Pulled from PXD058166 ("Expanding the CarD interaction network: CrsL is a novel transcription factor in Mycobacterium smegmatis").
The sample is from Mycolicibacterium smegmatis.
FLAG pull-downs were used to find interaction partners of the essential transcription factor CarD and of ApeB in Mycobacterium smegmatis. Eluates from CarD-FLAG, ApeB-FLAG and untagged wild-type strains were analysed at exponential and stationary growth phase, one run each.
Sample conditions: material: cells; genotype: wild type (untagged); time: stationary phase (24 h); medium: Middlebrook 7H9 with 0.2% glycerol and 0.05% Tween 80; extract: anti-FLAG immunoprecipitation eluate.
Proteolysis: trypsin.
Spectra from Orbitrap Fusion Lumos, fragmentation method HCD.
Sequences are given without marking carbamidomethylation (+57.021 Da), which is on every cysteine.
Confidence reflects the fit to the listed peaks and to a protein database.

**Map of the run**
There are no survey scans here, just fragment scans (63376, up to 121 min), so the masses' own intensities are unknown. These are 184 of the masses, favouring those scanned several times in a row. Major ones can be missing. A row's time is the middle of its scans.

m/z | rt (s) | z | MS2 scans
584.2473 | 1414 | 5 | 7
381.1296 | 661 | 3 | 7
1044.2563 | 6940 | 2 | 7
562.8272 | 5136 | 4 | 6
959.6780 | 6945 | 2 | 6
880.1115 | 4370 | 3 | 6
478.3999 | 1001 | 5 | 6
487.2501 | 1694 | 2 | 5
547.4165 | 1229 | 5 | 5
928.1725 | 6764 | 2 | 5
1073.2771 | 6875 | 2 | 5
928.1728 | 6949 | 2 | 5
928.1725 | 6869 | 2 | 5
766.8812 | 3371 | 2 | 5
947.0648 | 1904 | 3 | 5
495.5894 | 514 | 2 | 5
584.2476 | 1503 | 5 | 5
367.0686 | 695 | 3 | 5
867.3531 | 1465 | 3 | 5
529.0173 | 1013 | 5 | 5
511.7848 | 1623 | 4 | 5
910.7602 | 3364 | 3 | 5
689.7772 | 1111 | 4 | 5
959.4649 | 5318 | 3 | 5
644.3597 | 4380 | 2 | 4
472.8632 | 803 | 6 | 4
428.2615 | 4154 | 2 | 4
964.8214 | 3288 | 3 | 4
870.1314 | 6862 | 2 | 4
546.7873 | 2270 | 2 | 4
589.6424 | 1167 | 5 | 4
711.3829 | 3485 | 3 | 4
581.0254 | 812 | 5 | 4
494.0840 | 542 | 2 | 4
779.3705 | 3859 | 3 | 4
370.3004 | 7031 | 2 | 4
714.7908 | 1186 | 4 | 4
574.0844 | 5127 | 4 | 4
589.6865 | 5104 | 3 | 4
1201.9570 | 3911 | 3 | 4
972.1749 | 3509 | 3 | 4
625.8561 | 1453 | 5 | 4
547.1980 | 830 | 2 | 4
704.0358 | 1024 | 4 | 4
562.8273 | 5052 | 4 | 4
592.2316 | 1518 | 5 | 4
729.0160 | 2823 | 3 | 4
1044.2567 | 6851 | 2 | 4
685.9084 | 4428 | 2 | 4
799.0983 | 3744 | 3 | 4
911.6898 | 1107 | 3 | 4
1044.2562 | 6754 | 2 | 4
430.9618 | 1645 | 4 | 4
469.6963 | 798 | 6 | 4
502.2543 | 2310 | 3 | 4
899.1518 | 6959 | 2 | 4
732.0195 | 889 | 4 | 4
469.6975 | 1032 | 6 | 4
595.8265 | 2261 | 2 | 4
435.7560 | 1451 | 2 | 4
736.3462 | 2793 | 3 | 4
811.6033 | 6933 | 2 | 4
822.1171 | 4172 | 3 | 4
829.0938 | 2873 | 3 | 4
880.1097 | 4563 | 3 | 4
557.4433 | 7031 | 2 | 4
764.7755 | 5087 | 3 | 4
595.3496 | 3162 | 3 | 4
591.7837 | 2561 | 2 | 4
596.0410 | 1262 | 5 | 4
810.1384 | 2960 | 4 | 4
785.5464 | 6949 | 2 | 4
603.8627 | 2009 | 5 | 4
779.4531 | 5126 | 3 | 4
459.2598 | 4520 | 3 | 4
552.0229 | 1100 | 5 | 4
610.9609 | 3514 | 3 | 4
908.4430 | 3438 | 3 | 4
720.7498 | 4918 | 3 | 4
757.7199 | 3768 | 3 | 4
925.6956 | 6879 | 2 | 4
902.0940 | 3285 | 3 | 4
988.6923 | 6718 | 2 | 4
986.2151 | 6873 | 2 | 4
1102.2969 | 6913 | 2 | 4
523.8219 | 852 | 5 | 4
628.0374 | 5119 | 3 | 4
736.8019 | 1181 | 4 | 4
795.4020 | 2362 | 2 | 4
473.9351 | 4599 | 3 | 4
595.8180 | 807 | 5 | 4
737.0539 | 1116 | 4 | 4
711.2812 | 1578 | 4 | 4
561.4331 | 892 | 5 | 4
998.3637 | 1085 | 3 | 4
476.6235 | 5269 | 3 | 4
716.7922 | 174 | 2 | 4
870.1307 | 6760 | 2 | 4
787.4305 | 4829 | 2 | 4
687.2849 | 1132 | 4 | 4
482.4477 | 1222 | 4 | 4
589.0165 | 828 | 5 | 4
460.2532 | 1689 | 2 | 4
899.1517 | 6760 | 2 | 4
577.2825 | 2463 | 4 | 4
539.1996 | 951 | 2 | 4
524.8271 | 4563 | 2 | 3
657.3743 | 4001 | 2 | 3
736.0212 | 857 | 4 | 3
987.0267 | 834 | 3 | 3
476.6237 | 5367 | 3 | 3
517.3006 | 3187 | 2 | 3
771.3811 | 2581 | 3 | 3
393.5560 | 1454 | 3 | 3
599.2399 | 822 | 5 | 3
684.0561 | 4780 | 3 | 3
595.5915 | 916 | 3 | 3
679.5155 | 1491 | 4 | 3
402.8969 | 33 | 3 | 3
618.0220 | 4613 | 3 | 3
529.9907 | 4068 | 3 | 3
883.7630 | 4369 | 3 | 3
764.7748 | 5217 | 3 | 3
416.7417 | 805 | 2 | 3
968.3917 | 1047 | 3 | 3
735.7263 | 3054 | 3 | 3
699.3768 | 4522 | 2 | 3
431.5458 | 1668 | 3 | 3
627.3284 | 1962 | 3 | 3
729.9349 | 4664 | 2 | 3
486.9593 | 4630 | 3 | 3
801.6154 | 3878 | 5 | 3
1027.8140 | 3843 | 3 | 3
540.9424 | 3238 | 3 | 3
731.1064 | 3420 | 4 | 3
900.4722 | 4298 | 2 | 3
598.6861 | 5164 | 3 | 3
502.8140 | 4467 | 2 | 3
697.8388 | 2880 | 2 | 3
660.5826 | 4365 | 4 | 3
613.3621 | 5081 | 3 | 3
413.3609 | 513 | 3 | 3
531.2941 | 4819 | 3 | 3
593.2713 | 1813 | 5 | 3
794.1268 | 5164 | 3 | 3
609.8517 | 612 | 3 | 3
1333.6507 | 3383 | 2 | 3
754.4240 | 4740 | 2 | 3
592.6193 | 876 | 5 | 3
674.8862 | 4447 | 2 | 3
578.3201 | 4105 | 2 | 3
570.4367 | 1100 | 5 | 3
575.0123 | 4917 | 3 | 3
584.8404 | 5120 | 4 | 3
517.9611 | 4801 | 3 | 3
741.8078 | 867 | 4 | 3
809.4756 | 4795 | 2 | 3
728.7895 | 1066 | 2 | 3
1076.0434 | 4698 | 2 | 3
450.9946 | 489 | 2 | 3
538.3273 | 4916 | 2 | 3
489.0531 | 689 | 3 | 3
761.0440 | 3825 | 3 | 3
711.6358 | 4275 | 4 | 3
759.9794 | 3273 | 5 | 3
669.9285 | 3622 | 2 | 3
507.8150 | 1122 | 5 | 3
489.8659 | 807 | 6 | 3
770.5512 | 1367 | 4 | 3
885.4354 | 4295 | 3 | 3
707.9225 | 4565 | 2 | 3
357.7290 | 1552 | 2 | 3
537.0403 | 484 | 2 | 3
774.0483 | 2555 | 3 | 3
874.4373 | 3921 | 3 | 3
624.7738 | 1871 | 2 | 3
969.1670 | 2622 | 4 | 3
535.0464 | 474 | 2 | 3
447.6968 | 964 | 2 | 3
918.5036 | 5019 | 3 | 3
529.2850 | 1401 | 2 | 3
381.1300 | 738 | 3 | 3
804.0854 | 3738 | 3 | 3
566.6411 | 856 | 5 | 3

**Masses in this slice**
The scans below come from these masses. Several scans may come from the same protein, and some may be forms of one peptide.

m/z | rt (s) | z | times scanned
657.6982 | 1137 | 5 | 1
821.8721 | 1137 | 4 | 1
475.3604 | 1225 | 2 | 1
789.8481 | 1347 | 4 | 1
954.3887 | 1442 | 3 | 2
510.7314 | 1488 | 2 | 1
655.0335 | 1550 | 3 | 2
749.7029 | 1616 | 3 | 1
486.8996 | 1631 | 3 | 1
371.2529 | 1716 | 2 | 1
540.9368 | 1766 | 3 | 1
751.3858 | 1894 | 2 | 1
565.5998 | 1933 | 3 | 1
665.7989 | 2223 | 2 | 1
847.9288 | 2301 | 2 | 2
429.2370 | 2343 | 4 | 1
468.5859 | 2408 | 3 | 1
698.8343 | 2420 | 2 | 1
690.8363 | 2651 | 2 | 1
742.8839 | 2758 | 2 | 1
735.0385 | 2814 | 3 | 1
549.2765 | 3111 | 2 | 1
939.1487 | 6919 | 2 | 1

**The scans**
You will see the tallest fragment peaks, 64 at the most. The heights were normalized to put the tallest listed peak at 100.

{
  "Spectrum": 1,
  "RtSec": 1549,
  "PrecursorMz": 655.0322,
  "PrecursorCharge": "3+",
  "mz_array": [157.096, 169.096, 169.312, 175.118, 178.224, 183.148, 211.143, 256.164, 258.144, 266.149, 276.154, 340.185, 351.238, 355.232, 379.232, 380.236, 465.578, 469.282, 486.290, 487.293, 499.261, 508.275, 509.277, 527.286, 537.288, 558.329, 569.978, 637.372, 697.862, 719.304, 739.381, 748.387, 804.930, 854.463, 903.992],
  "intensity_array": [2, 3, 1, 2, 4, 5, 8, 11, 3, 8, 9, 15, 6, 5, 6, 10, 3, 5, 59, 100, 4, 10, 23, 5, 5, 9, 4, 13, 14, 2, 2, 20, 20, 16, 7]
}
Sequence: GVVVLTHGAGGNRDGALLTR (90%)
Annotation: 175.118 -> y1; 697.862 -> y14^2; 748.387 -> y15^2; 804.930 -> y16^2; 854.463 -> y17^2; 569.978 -> y17^3; 903.992 -> y18^2; 157.096 -> b2; 256.164 -> b3; 355.232 -> b4; 739.381 -> y15-H2O^2

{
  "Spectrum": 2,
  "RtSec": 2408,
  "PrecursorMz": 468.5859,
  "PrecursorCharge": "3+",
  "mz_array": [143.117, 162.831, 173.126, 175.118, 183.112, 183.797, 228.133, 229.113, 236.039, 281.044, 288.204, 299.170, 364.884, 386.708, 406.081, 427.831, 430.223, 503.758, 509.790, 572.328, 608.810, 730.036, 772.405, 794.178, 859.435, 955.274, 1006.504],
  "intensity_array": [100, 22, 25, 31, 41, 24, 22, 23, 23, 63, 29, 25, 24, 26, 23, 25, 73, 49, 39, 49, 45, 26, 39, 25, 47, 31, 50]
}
Sequence: AVQVFSAEHFLR (99%)
Annotation: 175.118 -> y1; 288.204 -> y2; 572.328 -> y4; 772.405 -> y6; 386.708 -> y6^2; 859.435 -> y7; 430.223 -> y7^2; 1006.504 -> y8; 503.758 -> y8^2; 299.170 -> b3; 608.810 -> y10-NH3^2; 143.117 -> a2; 228.133 -> VQ internal

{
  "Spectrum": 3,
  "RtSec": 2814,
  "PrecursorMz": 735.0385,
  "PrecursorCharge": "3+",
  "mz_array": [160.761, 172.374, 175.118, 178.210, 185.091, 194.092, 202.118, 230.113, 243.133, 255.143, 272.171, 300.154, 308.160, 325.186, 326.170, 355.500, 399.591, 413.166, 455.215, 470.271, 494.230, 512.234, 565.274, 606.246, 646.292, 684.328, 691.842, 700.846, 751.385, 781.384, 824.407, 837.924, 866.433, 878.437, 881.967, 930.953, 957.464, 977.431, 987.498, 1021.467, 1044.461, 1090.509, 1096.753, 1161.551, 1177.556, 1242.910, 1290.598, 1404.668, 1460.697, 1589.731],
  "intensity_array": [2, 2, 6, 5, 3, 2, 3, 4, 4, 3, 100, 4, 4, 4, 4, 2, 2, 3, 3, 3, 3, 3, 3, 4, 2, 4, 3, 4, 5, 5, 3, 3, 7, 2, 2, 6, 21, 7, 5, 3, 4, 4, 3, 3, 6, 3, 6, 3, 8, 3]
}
Sequence: QTLEGLEAIAGVAHEPEADPR (99%)
Annotation: 175.118 -> y1; 272.171 -> y2; 684.328 -> y6; 1021.467 -> y9; 1177.556 -> y11; 781.384 -> y15^2; 837.924 -> y16^2; 866.433 -> y17^2; 930.953 -> y18^2; 987.498 -> y19^2; 230.113 -> b2; 255.143 -> y2-NH3; 325.186 -> b3-H2O; 326.170 -> b3-NH3; 455.215 -> b4-NH3; 512.234 -> b5-NH3; 824.407 -> b8-H2O; 751.385 -> b15-H2O^2; 957.464 -> b19-H2O^2; 202.118 -> a2; 243.133 -> LE internal; 300.154 -> LEG internal; 413.166 -> PEAD internal

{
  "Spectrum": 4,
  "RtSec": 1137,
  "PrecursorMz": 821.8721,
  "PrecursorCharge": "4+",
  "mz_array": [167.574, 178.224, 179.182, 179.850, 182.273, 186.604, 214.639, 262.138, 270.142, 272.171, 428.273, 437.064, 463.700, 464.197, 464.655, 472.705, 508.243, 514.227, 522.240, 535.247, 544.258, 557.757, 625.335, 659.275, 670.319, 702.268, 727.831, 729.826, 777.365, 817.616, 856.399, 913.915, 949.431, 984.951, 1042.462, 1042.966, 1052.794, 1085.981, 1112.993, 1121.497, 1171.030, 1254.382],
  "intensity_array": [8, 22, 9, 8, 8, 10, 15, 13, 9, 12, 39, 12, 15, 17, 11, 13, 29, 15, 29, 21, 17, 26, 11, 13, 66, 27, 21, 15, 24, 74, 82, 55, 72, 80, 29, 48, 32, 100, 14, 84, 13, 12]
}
Sequence: KNNDDDKNVASDAADSAVDEQNGPAAEDRPR (99%)
Annotation: 272.171 -> y2; 428.273 -> y3; 214.639 -> y3^2; 670.319 -> y12^2; 727.831 -> y13^2; 777.365 -> y14^2; 856.399 -> y16^2; 913.915 -> y17^2; 949.431 -> y18^2; 984.951 -> y19^2; 1042.462 -> y20^2; 1085.981 -> y21^2; 1121.497 -> y22^2; 1171.030 -> y23^2; 1052.794 -> y30^3; 702.268 -> b6; 472.705 -> b8^2; 522.240 -> b9^2; 557.757 -> b10^2; 729.826 -> b14^2; 1112.993 -> y22-NH3^2; 463.700 -> b8-H2O^2; 464.197 -> b8-NH3^2; 817.616 -> p-NH3^4; 1042.966 -> y20^2+i

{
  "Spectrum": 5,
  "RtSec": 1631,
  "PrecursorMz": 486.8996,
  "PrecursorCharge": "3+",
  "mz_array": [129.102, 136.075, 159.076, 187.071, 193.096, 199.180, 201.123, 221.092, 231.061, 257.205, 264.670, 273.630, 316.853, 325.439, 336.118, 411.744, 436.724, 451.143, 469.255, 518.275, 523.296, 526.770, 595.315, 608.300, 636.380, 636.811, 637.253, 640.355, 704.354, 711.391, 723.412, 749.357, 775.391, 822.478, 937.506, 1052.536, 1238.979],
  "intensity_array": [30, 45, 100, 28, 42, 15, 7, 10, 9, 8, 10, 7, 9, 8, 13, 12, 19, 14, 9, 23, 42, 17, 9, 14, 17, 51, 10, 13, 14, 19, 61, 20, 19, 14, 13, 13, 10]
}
Sequence: DAGYDDVSIGYRK (99%)
Annotation: 523.296 -> y4; 636.380 -> y5; 723.412 -> y6; 822.478 -> y7; 411.744 -> y7^2; 937.506 -> y8; 469.255 -> y8^2; 1052.536 -> y9; 526.770 -> y9^2; 608.300 -> y10^2; 636.811 -> y11^2; 187.071 -> b2; 129.102 -> y1-H2O; 159.076 -> a2; 193.096 -> GY-CO internal; 201.123 -> SI internal; 221.092 -> GY internal; 231.061 -> DD internal; 336.118 -> GYD internal; 451.143 -> GYDD internal; 136.075 -> Y immonium

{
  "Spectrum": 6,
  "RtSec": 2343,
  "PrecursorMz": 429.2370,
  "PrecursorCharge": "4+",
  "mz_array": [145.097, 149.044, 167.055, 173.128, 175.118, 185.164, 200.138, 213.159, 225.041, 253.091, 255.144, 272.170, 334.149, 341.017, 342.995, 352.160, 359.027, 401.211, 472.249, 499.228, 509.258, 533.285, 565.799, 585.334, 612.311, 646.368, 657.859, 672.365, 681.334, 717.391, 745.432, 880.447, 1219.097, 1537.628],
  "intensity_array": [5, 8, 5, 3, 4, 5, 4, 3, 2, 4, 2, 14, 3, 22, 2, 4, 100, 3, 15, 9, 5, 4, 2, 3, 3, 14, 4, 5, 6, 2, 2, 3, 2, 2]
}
Sequence: TANIALLHYLDGEKR (90%)
Annotation: 175.118 -> y1; 717.391 -> y6; 880.447 -> y7; 509.258 -> y8^2; 565.799 -> y9^2; 657.859 -> y11^2; 472.249 -> y4-NH3; 145.097 -> a2
Another precursor seems to contribute: HDVFLSLAEPR, 3+, precursor 428.56. Ions: 253.091 -> b2; 272.170 -> y2; 352.160 -> b3; 401.211 -> y3; 499.228 -> b4; 585.334 -> y5; 612.311 -> b5; 672.365 -> y6

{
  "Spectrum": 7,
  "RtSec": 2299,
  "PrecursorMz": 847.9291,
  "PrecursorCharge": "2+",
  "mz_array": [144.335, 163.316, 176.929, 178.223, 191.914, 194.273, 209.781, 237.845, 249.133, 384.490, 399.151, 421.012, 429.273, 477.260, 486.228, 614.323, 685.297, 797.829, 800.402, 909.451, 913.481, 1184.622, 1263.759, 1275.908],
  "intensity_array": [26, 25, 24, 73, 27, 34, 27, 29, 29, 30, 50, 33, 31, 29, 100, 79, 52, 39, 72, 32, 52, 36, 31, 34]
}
Sequence: VANPEGDVLWKPGANQ (90%)
Annotation: 486.228 -> y5; 614.323 -> y6; 800.402 -> y7; 913.481 -> y8; 399.151 -> PEGD internal

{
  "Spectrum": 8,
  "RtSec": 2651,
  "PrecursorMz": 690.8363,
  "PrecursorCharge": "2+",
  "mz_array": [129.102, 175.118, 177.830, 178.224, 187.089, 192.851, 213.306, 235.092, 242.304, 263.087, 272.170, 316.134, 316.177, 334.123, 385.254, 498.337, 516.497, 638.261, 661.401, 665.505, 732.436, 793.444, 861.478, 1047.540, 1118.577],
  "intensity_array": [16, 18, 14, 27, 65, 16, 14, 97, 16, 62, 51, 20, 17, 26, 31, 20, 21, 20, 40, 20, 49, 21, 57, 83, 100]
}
Sequence: MMAGEEAYLLPR (99%)
Annotation: 175.118 -> y1; 272.170 -> y2; 385.254 -> y3; 498.337 -> y4; 661.401 -> y5; 732.436 -> y6; 861.478 -> y7; 1047.540 -> y9; 1118.577 -> y10; 263.087 -> b2; 334.123 -> b3; 235.092 -> a2

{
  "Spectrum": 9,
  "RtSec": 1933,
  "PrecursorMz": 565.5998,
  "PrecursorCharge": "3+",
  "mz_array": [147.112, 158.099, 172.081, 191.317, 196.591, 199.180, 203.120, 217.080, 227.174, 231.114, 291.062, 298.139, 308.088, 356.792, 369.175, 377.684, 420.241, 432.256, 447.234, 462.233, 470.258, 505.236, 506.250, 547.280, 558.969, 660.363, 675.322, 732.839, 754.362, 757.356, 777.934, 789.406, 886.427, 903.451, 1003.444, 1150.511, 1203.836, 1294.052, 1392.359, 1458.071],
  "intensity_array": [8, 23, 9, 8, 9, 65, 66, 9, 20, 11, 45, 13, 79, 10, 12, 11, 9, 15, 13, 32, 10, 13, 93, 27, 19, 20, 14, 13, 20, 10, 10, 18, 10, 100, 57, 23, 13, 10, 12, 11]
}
Sequence: MVDAKFPDNTEGGWK (99%)
Annotation: 147.112 -> y1; 447.234 -> y4; 1003.444 -> y9; 1150.511 -> y10; 675.322 -> y12^2; 732.839 -> y13^2; 231.114 -> b2; 203.120 -> a2; 462.233 -> DAKF internal

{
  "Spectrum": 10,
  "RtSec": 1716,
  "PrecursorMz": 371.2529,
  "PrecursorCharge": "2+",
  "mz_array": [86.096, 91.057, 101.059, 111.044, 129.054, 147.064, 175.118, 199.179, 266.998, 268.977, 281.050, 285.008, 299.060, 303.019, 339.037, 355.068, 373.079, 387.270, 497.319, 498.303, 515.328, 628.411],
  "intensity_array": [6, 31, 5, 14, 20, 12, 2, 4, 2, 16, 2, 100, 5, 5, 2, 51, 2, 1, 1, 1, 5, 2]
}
Sequence: ILAGLVR (85%)
Annotation: 175.118 -> y1; 387.270 -> y3; 515.328 -> y5; 628.411 -> y6; 498.303 -> y5-NH3; 199.179 -> a2; 86.096 -> L/I immonium

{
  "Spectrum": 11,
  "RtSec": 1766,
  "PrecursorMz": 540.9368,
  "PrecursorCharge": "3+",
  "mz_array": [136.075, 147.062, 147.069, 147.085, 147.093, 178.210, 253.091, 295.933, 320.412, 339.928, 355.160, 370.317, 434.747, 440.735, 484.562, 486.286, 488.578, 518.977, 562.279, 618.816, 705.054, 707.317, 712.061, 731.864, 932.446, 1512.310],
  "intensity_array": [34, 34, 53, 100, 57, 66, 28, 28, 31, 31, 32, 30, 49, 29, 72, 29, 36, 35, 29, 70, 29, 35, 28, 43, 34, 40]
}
Sequence: SAPELAGDLYGDRTR (90%)
Annotation: 440.735 -> y7^2; 562.279 -> y10^2; 618.816 -> y11^2; 731.864 -> y13^2; 136.075 -> Y immonium

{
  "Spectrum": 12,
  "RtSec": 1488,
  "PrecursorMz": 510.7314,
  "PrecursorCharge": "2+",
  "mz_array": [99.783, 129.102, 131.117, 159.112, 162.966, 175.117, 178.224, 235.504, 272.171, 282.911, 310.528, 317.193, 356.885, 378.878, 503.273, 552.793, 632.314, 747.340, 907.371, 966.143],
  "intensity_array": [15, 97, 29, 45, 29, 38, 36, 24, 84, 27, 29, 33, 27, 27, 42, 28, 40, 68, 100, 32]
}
Sequence: ICDEWAAR (99%)
Annotation: 175.117 -> y1; 317.193 -> y3; 503.273 -> y4; 632.314 -> y5; 747.340 -> y6; 907.371 -> y7

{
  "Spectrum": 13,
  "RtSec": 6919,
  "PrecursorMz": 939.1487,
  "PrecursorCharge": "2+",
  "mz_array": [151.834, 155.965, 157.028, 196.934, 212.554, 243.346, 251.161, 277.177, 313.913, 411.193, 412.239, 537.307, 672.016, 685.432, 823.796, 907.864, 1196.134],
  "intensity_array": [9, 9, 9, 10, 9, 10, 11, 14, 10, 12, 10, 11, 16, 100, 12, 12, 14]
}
Sequence: no confident match

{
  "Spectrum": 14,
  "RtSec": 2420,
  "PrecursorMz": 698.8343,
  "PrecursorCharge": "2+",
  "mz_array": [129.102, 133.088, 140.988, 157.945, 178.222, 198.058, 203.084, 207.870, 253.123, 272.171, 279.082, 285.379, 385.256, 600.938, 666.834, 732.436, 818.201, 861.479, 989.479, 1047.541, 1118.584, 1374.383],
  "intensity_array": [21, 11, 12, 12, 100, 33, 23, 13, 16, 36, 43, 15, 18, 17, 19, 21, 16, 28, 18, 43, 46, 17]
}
Against scan 8, the neutral mass is about 16.00 Da heavier. The peaks in common include that scan's y2, y3, y6, y7, y9 and y10. Moved by the same mass: that scan's b2 to 279.082.
Sequence: M(+15.99)MAGEEAYLLPR (50%) or MM(+15.99)AGEEAYLLPR (50%)
Too few site-determining ions to place the modification firmly.
Annotation for the first candidate: 272.171 -> y2; 385.256 -> y3; 732.436 -> y6; 861.479 -> y7; 1047.541 -> y9; 1118.584 -> y10; 279.082 -> b2; 666.834 -> p-CH4SO^2; 203.084 -> MA internal

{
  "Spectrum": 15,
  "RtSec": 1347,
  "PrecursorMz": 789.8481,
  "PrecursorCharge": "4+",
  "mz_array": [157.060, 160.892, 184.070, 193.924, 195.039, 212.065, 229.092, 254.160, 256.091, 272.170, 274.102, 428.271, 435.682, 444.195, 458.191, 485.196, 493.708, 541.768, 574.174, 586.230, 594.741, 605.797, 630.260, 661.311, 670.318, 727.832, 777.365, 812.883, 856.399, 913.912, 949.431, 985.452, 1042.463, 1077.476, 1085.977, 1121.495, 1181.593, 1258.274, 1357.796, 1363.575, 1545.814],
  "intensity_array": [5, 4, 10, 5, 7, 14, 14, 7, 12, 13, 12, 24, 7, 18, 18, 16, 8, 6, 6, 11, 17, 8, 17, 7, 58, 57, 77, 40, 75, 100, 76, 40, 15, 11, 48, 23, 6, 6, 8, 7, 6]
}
Relative to scan 4, the neutral mass is about 128.10 Da lighter. Shared peaks include that scan's y13^2, y14^2, y16^2, y17^2, y18^2, y20^2, y21^2 and y22^2. Shifted by that mass, divided by the ion's charge: that scan's b6 to 574.174 (b5 here), b9^2 to 458.191 (b8^2 here), b10^2 to 493.708 (b9^2 here).
Sequence: NNDDDKNVASDAADSAVDEQNGPAAEDRPR (99%)
Annotation: 272.170 -> y2; 428.271 -> y3; 541.768 -> y10^2; 605.797 -> y11^2; 670.318 -> y12^2; 727.832 -> y13^2; 777.365 -> y14^2; 812.883 -> y15^2; 856.399 -> y16^2; 913.912 -> y17^2; 949.431 -> y18^2; 1042.463 -> y20^2; 1085.977 -> y21^2; 1121.495 -> y22^2; 229.092 -> b2; 574.174 -> b5; 458.191 -> b8^2; 493.708 -> b9^2; 594.741 -> b11^2; 630.260 -> b12^2; 254.160 -> y2-H2O; 661.311 -> y12-H2O^2; 212.065 -> b2-NH3; 485.196 -> b9-NH3^2; 586.230 -> b11-NH3^2; 256.091 -> ASD-H2O internal; 274.102 -> ASD internal

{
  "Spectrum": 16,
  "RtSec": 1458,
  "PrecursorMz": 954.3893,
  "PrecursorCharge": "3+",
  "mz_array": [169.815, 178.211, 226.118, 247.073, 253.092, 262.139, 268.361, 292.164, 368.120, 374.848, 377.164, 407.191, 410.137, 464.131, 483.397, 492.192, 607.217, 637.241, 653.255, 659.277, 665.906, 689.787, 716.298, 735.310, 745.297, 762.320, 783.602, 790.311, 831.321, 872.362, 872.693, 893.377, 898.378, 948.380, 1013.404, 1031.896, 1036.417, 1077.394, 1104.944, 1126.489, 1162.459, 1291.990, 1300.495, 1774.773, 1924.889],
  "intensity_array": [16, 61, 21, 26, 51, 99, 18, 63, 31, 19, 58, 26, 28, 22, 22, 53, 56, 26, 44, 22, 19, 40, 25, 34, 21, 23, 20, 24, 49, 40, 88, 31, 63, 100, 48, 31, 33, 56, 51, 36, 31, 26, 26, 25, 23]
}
Sequence: no peptide assigned

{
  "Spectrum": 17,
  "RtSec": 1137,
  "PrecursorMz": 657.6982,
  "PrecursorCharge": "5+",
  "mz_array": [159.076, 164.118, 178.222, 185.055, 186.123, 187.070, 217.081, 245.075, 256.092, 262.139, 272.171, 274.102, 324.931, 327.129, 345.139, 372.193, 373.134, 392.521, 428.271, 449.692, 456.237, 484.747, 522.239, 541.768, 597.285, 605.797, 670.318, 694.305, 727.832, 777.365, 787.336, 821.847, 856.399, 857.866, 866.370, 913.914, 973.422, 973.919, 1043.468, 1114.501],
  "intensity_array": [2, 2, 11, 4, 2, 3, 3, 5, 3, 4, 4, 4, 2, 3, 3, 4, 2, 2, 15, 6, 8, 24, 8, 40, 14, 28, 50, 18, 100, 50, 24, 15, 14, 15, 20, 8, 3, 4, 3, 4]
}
Same neutral mass as scan 4, in a different charge state and at about the same time. Recurring here: scan 4's b9^2, y2, y3, y12^2, y13^2, y14^2, y16^2 and y17^2.
Sequence: KNNDDDKNVASDAADSAVDEQNGPAAEDRPR (99%)
Annotation: 272.171 -> y2; 428.271 -> y3; 372.193 -> y6^2; 456.237 -> y8^2; 484.747 -> y9^2; 541.768 -> y10^2; 605.797 -> y11^2; 670.318 -> y12^2; 727.832 -> y13^2; 777.365 -> y14^2; 856.399 -> y16^2; 913.914 -> y17^2; 1043.468 -> b9; 522.239 -> b9^2; 1114.501 -> b10; 694.305 -> b13^2; 787.336 -> b15^2; 866.370 -> b17^2; 973.422 -> b19^2; 597.285 -> y11-NH3^2; 821.847 -> b16-H2O^2; 857.866 -> b17-NH3^2; 159.076 -> AS internal; 187.070 -> DA internal; 217.081 -> DE-CO internal; 245.075 -> DE internal; 256.092 -> ASD-H2O internal; 274.102 -> ASD internal; 345.139 -> ASDA internal; 373.134 -> DEQ internal; 973.919 -> b19^2+i

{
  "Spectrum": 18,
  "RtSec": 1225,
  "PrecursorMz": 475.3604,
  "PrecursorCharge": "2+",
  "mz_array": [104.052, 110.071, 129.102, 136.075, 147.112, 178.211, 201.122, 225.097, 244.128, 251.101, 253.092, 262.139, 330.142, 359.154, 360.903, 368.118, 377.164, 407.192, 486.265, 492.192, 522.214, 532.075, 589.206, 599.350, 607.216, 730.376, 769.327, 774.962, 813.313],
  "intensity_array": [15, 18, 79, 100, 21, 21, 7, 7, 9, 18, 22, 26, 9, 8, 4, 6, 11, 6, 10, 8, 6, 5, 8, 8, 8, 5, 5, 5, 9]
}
Sequence: no peptide assigned

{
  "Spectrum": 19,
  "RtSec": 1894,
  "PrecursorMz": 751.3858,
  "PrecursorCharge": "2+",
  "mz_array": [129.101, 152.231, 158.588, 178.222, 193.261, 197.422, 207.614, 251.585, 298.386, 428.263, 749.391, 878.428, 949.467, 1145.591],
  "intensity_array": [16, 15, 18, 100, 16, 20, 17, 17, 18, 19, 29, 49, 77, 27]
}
Sequence: IADGPVAETGYGPVR (90%)
Annotation: 428.263 -> y4; 749.391 -> y7; 878.428 -> y8; 949.467 -> y9; 1145.591 -> y11

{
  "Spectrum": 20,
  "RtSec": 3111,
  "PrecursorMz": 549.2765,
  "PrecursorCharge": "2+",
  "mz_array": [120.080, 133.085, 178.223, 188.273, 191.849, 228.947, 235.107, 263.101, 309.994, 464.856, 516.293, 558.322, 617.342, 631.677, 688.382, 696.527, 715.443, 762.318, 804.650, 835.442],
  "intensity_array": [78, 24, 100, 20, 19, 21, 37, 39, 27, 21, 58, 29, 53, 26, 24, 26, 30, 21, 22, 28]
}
Sequence: FDFATPMLR (99%)
Annotation: 516.293 -> y4; 617.342 -> y5; 688.382 -> y6; 835.442 -> y7; 263.101 -> b2; 235.107 -> a2; 120.080 -> F immonium

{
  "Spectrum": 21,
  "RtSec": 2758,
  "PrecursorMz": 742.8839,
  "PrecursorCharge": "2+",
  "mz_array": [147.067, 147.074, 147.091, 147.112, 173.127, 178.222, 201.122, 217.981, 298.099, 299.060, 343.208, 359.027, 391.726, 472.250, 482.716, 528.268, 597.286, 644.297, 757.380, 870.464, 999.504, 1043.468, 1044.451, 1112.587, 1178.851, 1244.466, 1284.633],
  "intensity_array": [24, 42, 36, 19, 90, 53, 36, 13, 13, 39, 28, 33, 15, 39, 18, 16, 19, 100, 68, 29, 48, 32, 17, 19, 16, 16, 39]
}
Sequence: TVGDLELLGDEPAR (99%)
Annotation: 343.208 -> y3; 472.250 -> y4; 644.297 -> y6; 757.380 -> y7; 870.464 -> y8; 999.504 -> y9; 1112.587 -> y10; 1284.633 -> y12; 201.122 -> b2; 597.286 -> b6-H2O; 173.127 -> a2

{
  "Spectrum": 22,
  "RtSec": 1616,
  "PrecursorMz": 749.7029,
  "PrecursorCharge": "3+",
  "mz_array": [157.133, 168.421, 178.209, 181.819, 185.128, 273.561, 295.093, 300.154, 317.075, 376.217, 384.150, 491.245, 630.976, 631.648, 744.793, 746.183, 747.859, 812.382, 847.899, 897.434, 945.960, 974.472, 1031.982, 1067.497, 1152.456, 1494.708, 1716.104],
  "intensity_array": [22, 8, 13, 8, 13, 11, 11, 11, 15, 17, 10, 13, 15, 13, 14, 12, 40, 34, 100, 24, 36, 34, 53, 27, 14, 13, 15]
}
Sequence: IADGPVAETGYGPVRGTDDGTAK (90%)
Annotation: 376.217 -> y4; 491.245 -> y5; 1494.708 -> y15; 747.859 -> y15^2; 812.382 -> y16^2; 847.899 -> y17^2; 897.434 -> y18^2; 945.960 -> y19^2; 974.472 -> y20^2; 1031.982 -> y21^2; 1067.497 -> y22^2; 185.128 -> b2; 300.154 -> b3; 157.133 -> a2

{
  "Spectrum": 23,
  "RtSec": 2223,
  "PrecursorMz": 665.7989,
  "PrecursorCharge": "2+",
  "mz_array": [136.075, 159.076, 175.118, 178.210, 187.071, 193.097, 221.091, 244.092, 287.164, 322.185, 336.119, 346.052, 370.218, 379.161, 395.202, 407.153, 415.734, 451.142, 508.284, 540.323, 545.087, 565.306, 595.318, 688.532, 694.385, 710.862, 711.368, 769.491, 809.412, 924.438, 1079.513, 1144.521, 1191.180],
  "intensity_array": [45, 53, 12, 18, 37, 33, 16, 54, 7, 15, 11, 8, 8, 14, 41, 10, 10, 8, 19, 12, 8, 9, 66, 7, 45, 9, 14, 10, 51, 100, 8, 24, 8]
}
Relative to scan 5, the neutral mass is about 128.09 Da lighter. Recurring here: that scan's b2. Moved by the same mass: scan 5's y4 to 395.202 (y3 here), y5 to 508.284 (y4 here), y6 to 595.318 (y5 here), y7 to 694.385 (y6 here), y8 to 809.412 (y7 here).
Sequence: DAGYDDVSIGYR (99%)
Annotation: 175.118 -> y1; 395.202 -> y3; 508.284 -> y4; 595.318 -> y5; 694.385 -> y6; 809.412 -> y7; 924.438 -> y8; 1144.521 -> y10; 187.071 -> b2; 244.092 -> b3; 407.153 -> b4; 159.076 -> a2; 379.161 -> a4; 193.097 -> GY-CO internal; 221.091 -> GY internal; 336.119 -> GYD internal; 451.142 -> GYDD internal; 136.075 -> Y immonium

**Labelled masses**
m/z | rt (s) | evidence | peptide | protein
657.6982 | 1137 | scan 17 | KNNDDDKNVASDAADSAVDEQNGPAAEDRPR | Conserved transmembrane protein (I7GD66)
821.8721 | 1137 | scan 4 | KNNDDDKNVASDAADSAVDEQNGPAAEDRPR | Conserved transmembrane protein (I7GD66)
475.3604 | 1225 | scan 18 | unknown | -
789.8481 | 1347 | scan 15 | NNDDDKNVASDAADSAVDEQNGPAAEDRPR | Conserved transmembrane protein (I7GD66)
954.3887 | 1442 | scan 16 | unknown | -
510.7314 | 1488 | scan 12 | ICDEWAAR | KANL3/Tex30 alpha/beta hydrolase-like domain-containing protein (I7F6R1)
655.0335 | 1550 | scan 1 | GVVVLTHGAGGNRDGALLTR | KANL3/Tex30 alpha/beta hydrolase-like domain-containing protein (I7F6R1)
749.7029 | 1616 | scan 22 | IADGPVAETGYGPVRGTDDGTAK | Carboxylic ester hydrolase (A0QYI2)
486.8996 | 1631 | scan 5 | DAGYDDVSIGYRK | uppS
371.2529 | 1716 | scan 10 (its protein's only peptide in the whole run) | ILAGLVR | Peptidase M24 (I7FQY5) (rests on one peptide)
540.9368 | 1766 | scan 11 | SAPELAGDLYGDRTR | Regulatory protein (A0R282)
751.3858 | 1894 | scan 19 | IADGPVAETGYGPVR | Carboxylic ester hydrolase (A0QYI2)
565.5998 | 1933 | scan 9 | MVDAKFPDNTEGGWK | Conserved transmembrane protein (I7GD66)
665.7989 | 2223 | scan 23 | DAGYDDVSIGYR | uppS
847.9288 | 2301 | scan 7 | VANPEGDVLWKPGANQ | Corrinoid adenosyltransferase (I7GD68)
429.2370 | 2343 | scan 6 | TANIALLHYLDGEKR | rplB
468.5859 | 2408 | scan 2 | AVQVFSAEHFLR | Regulatory protein (A0R282)
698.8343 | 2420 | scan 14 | M(+15.99)MAGEEAYLLPR (site uncertain) | Conserved transmembrane protein (I7GD66)
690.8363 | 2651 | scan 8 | MMAGEEAYLLPR | Conserved transmembrane protein (I7GD66)
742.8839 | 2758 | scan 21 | TVGDLELLGDEPAR | uppS
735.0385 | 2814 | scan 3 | QTLEGLEAIAGVAHEPEADPR | KANL3/Tex30 alpha/beta hydrolase-like domain-containing protein (I7F6R1)
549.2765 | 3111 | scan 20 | FDFATPMLR | Carboxylic ester hydrolase (A0QYI2)
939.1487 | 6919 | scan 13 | unknown | -

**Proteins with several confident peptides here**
- Scans 1, 3 and 12: 3 peptides of KANL3/Tex30 alpha/beta hydrolase-like domain-containing protein (MSMEI_0805, I7F6R1). These scans cover residues 7-55 of its 215 residues.
- Scans 2 and 11: 2 peptides of Regulatory protein (MSMEG_5019, A0R282). These scans cover residues 156-167 and 355-369 of its 428 residues.
- Scans 4, 8, 9, 14, 15 and 17: 4 peptides of Conserved transmembrane protein (MSMEI_4172, I7GD66). These scans cover residues 63-93, 159-170 and 241-255 of its 284 residues.
- Scans 5, 21 and 23: 3 peptides of (2Z,6E)-farnesyl diphosphate synthase (uppS, A0R2W4). These scans cover residues 48-60 and 122-135 of its 263 residues.
- Scans 19, 20 and 22: 3 peptides of Carboxylic ester hydrolase (MSMEG_3667, A0QYI2). These scans cover residues 7-29 and 408-416 of its 520 residues.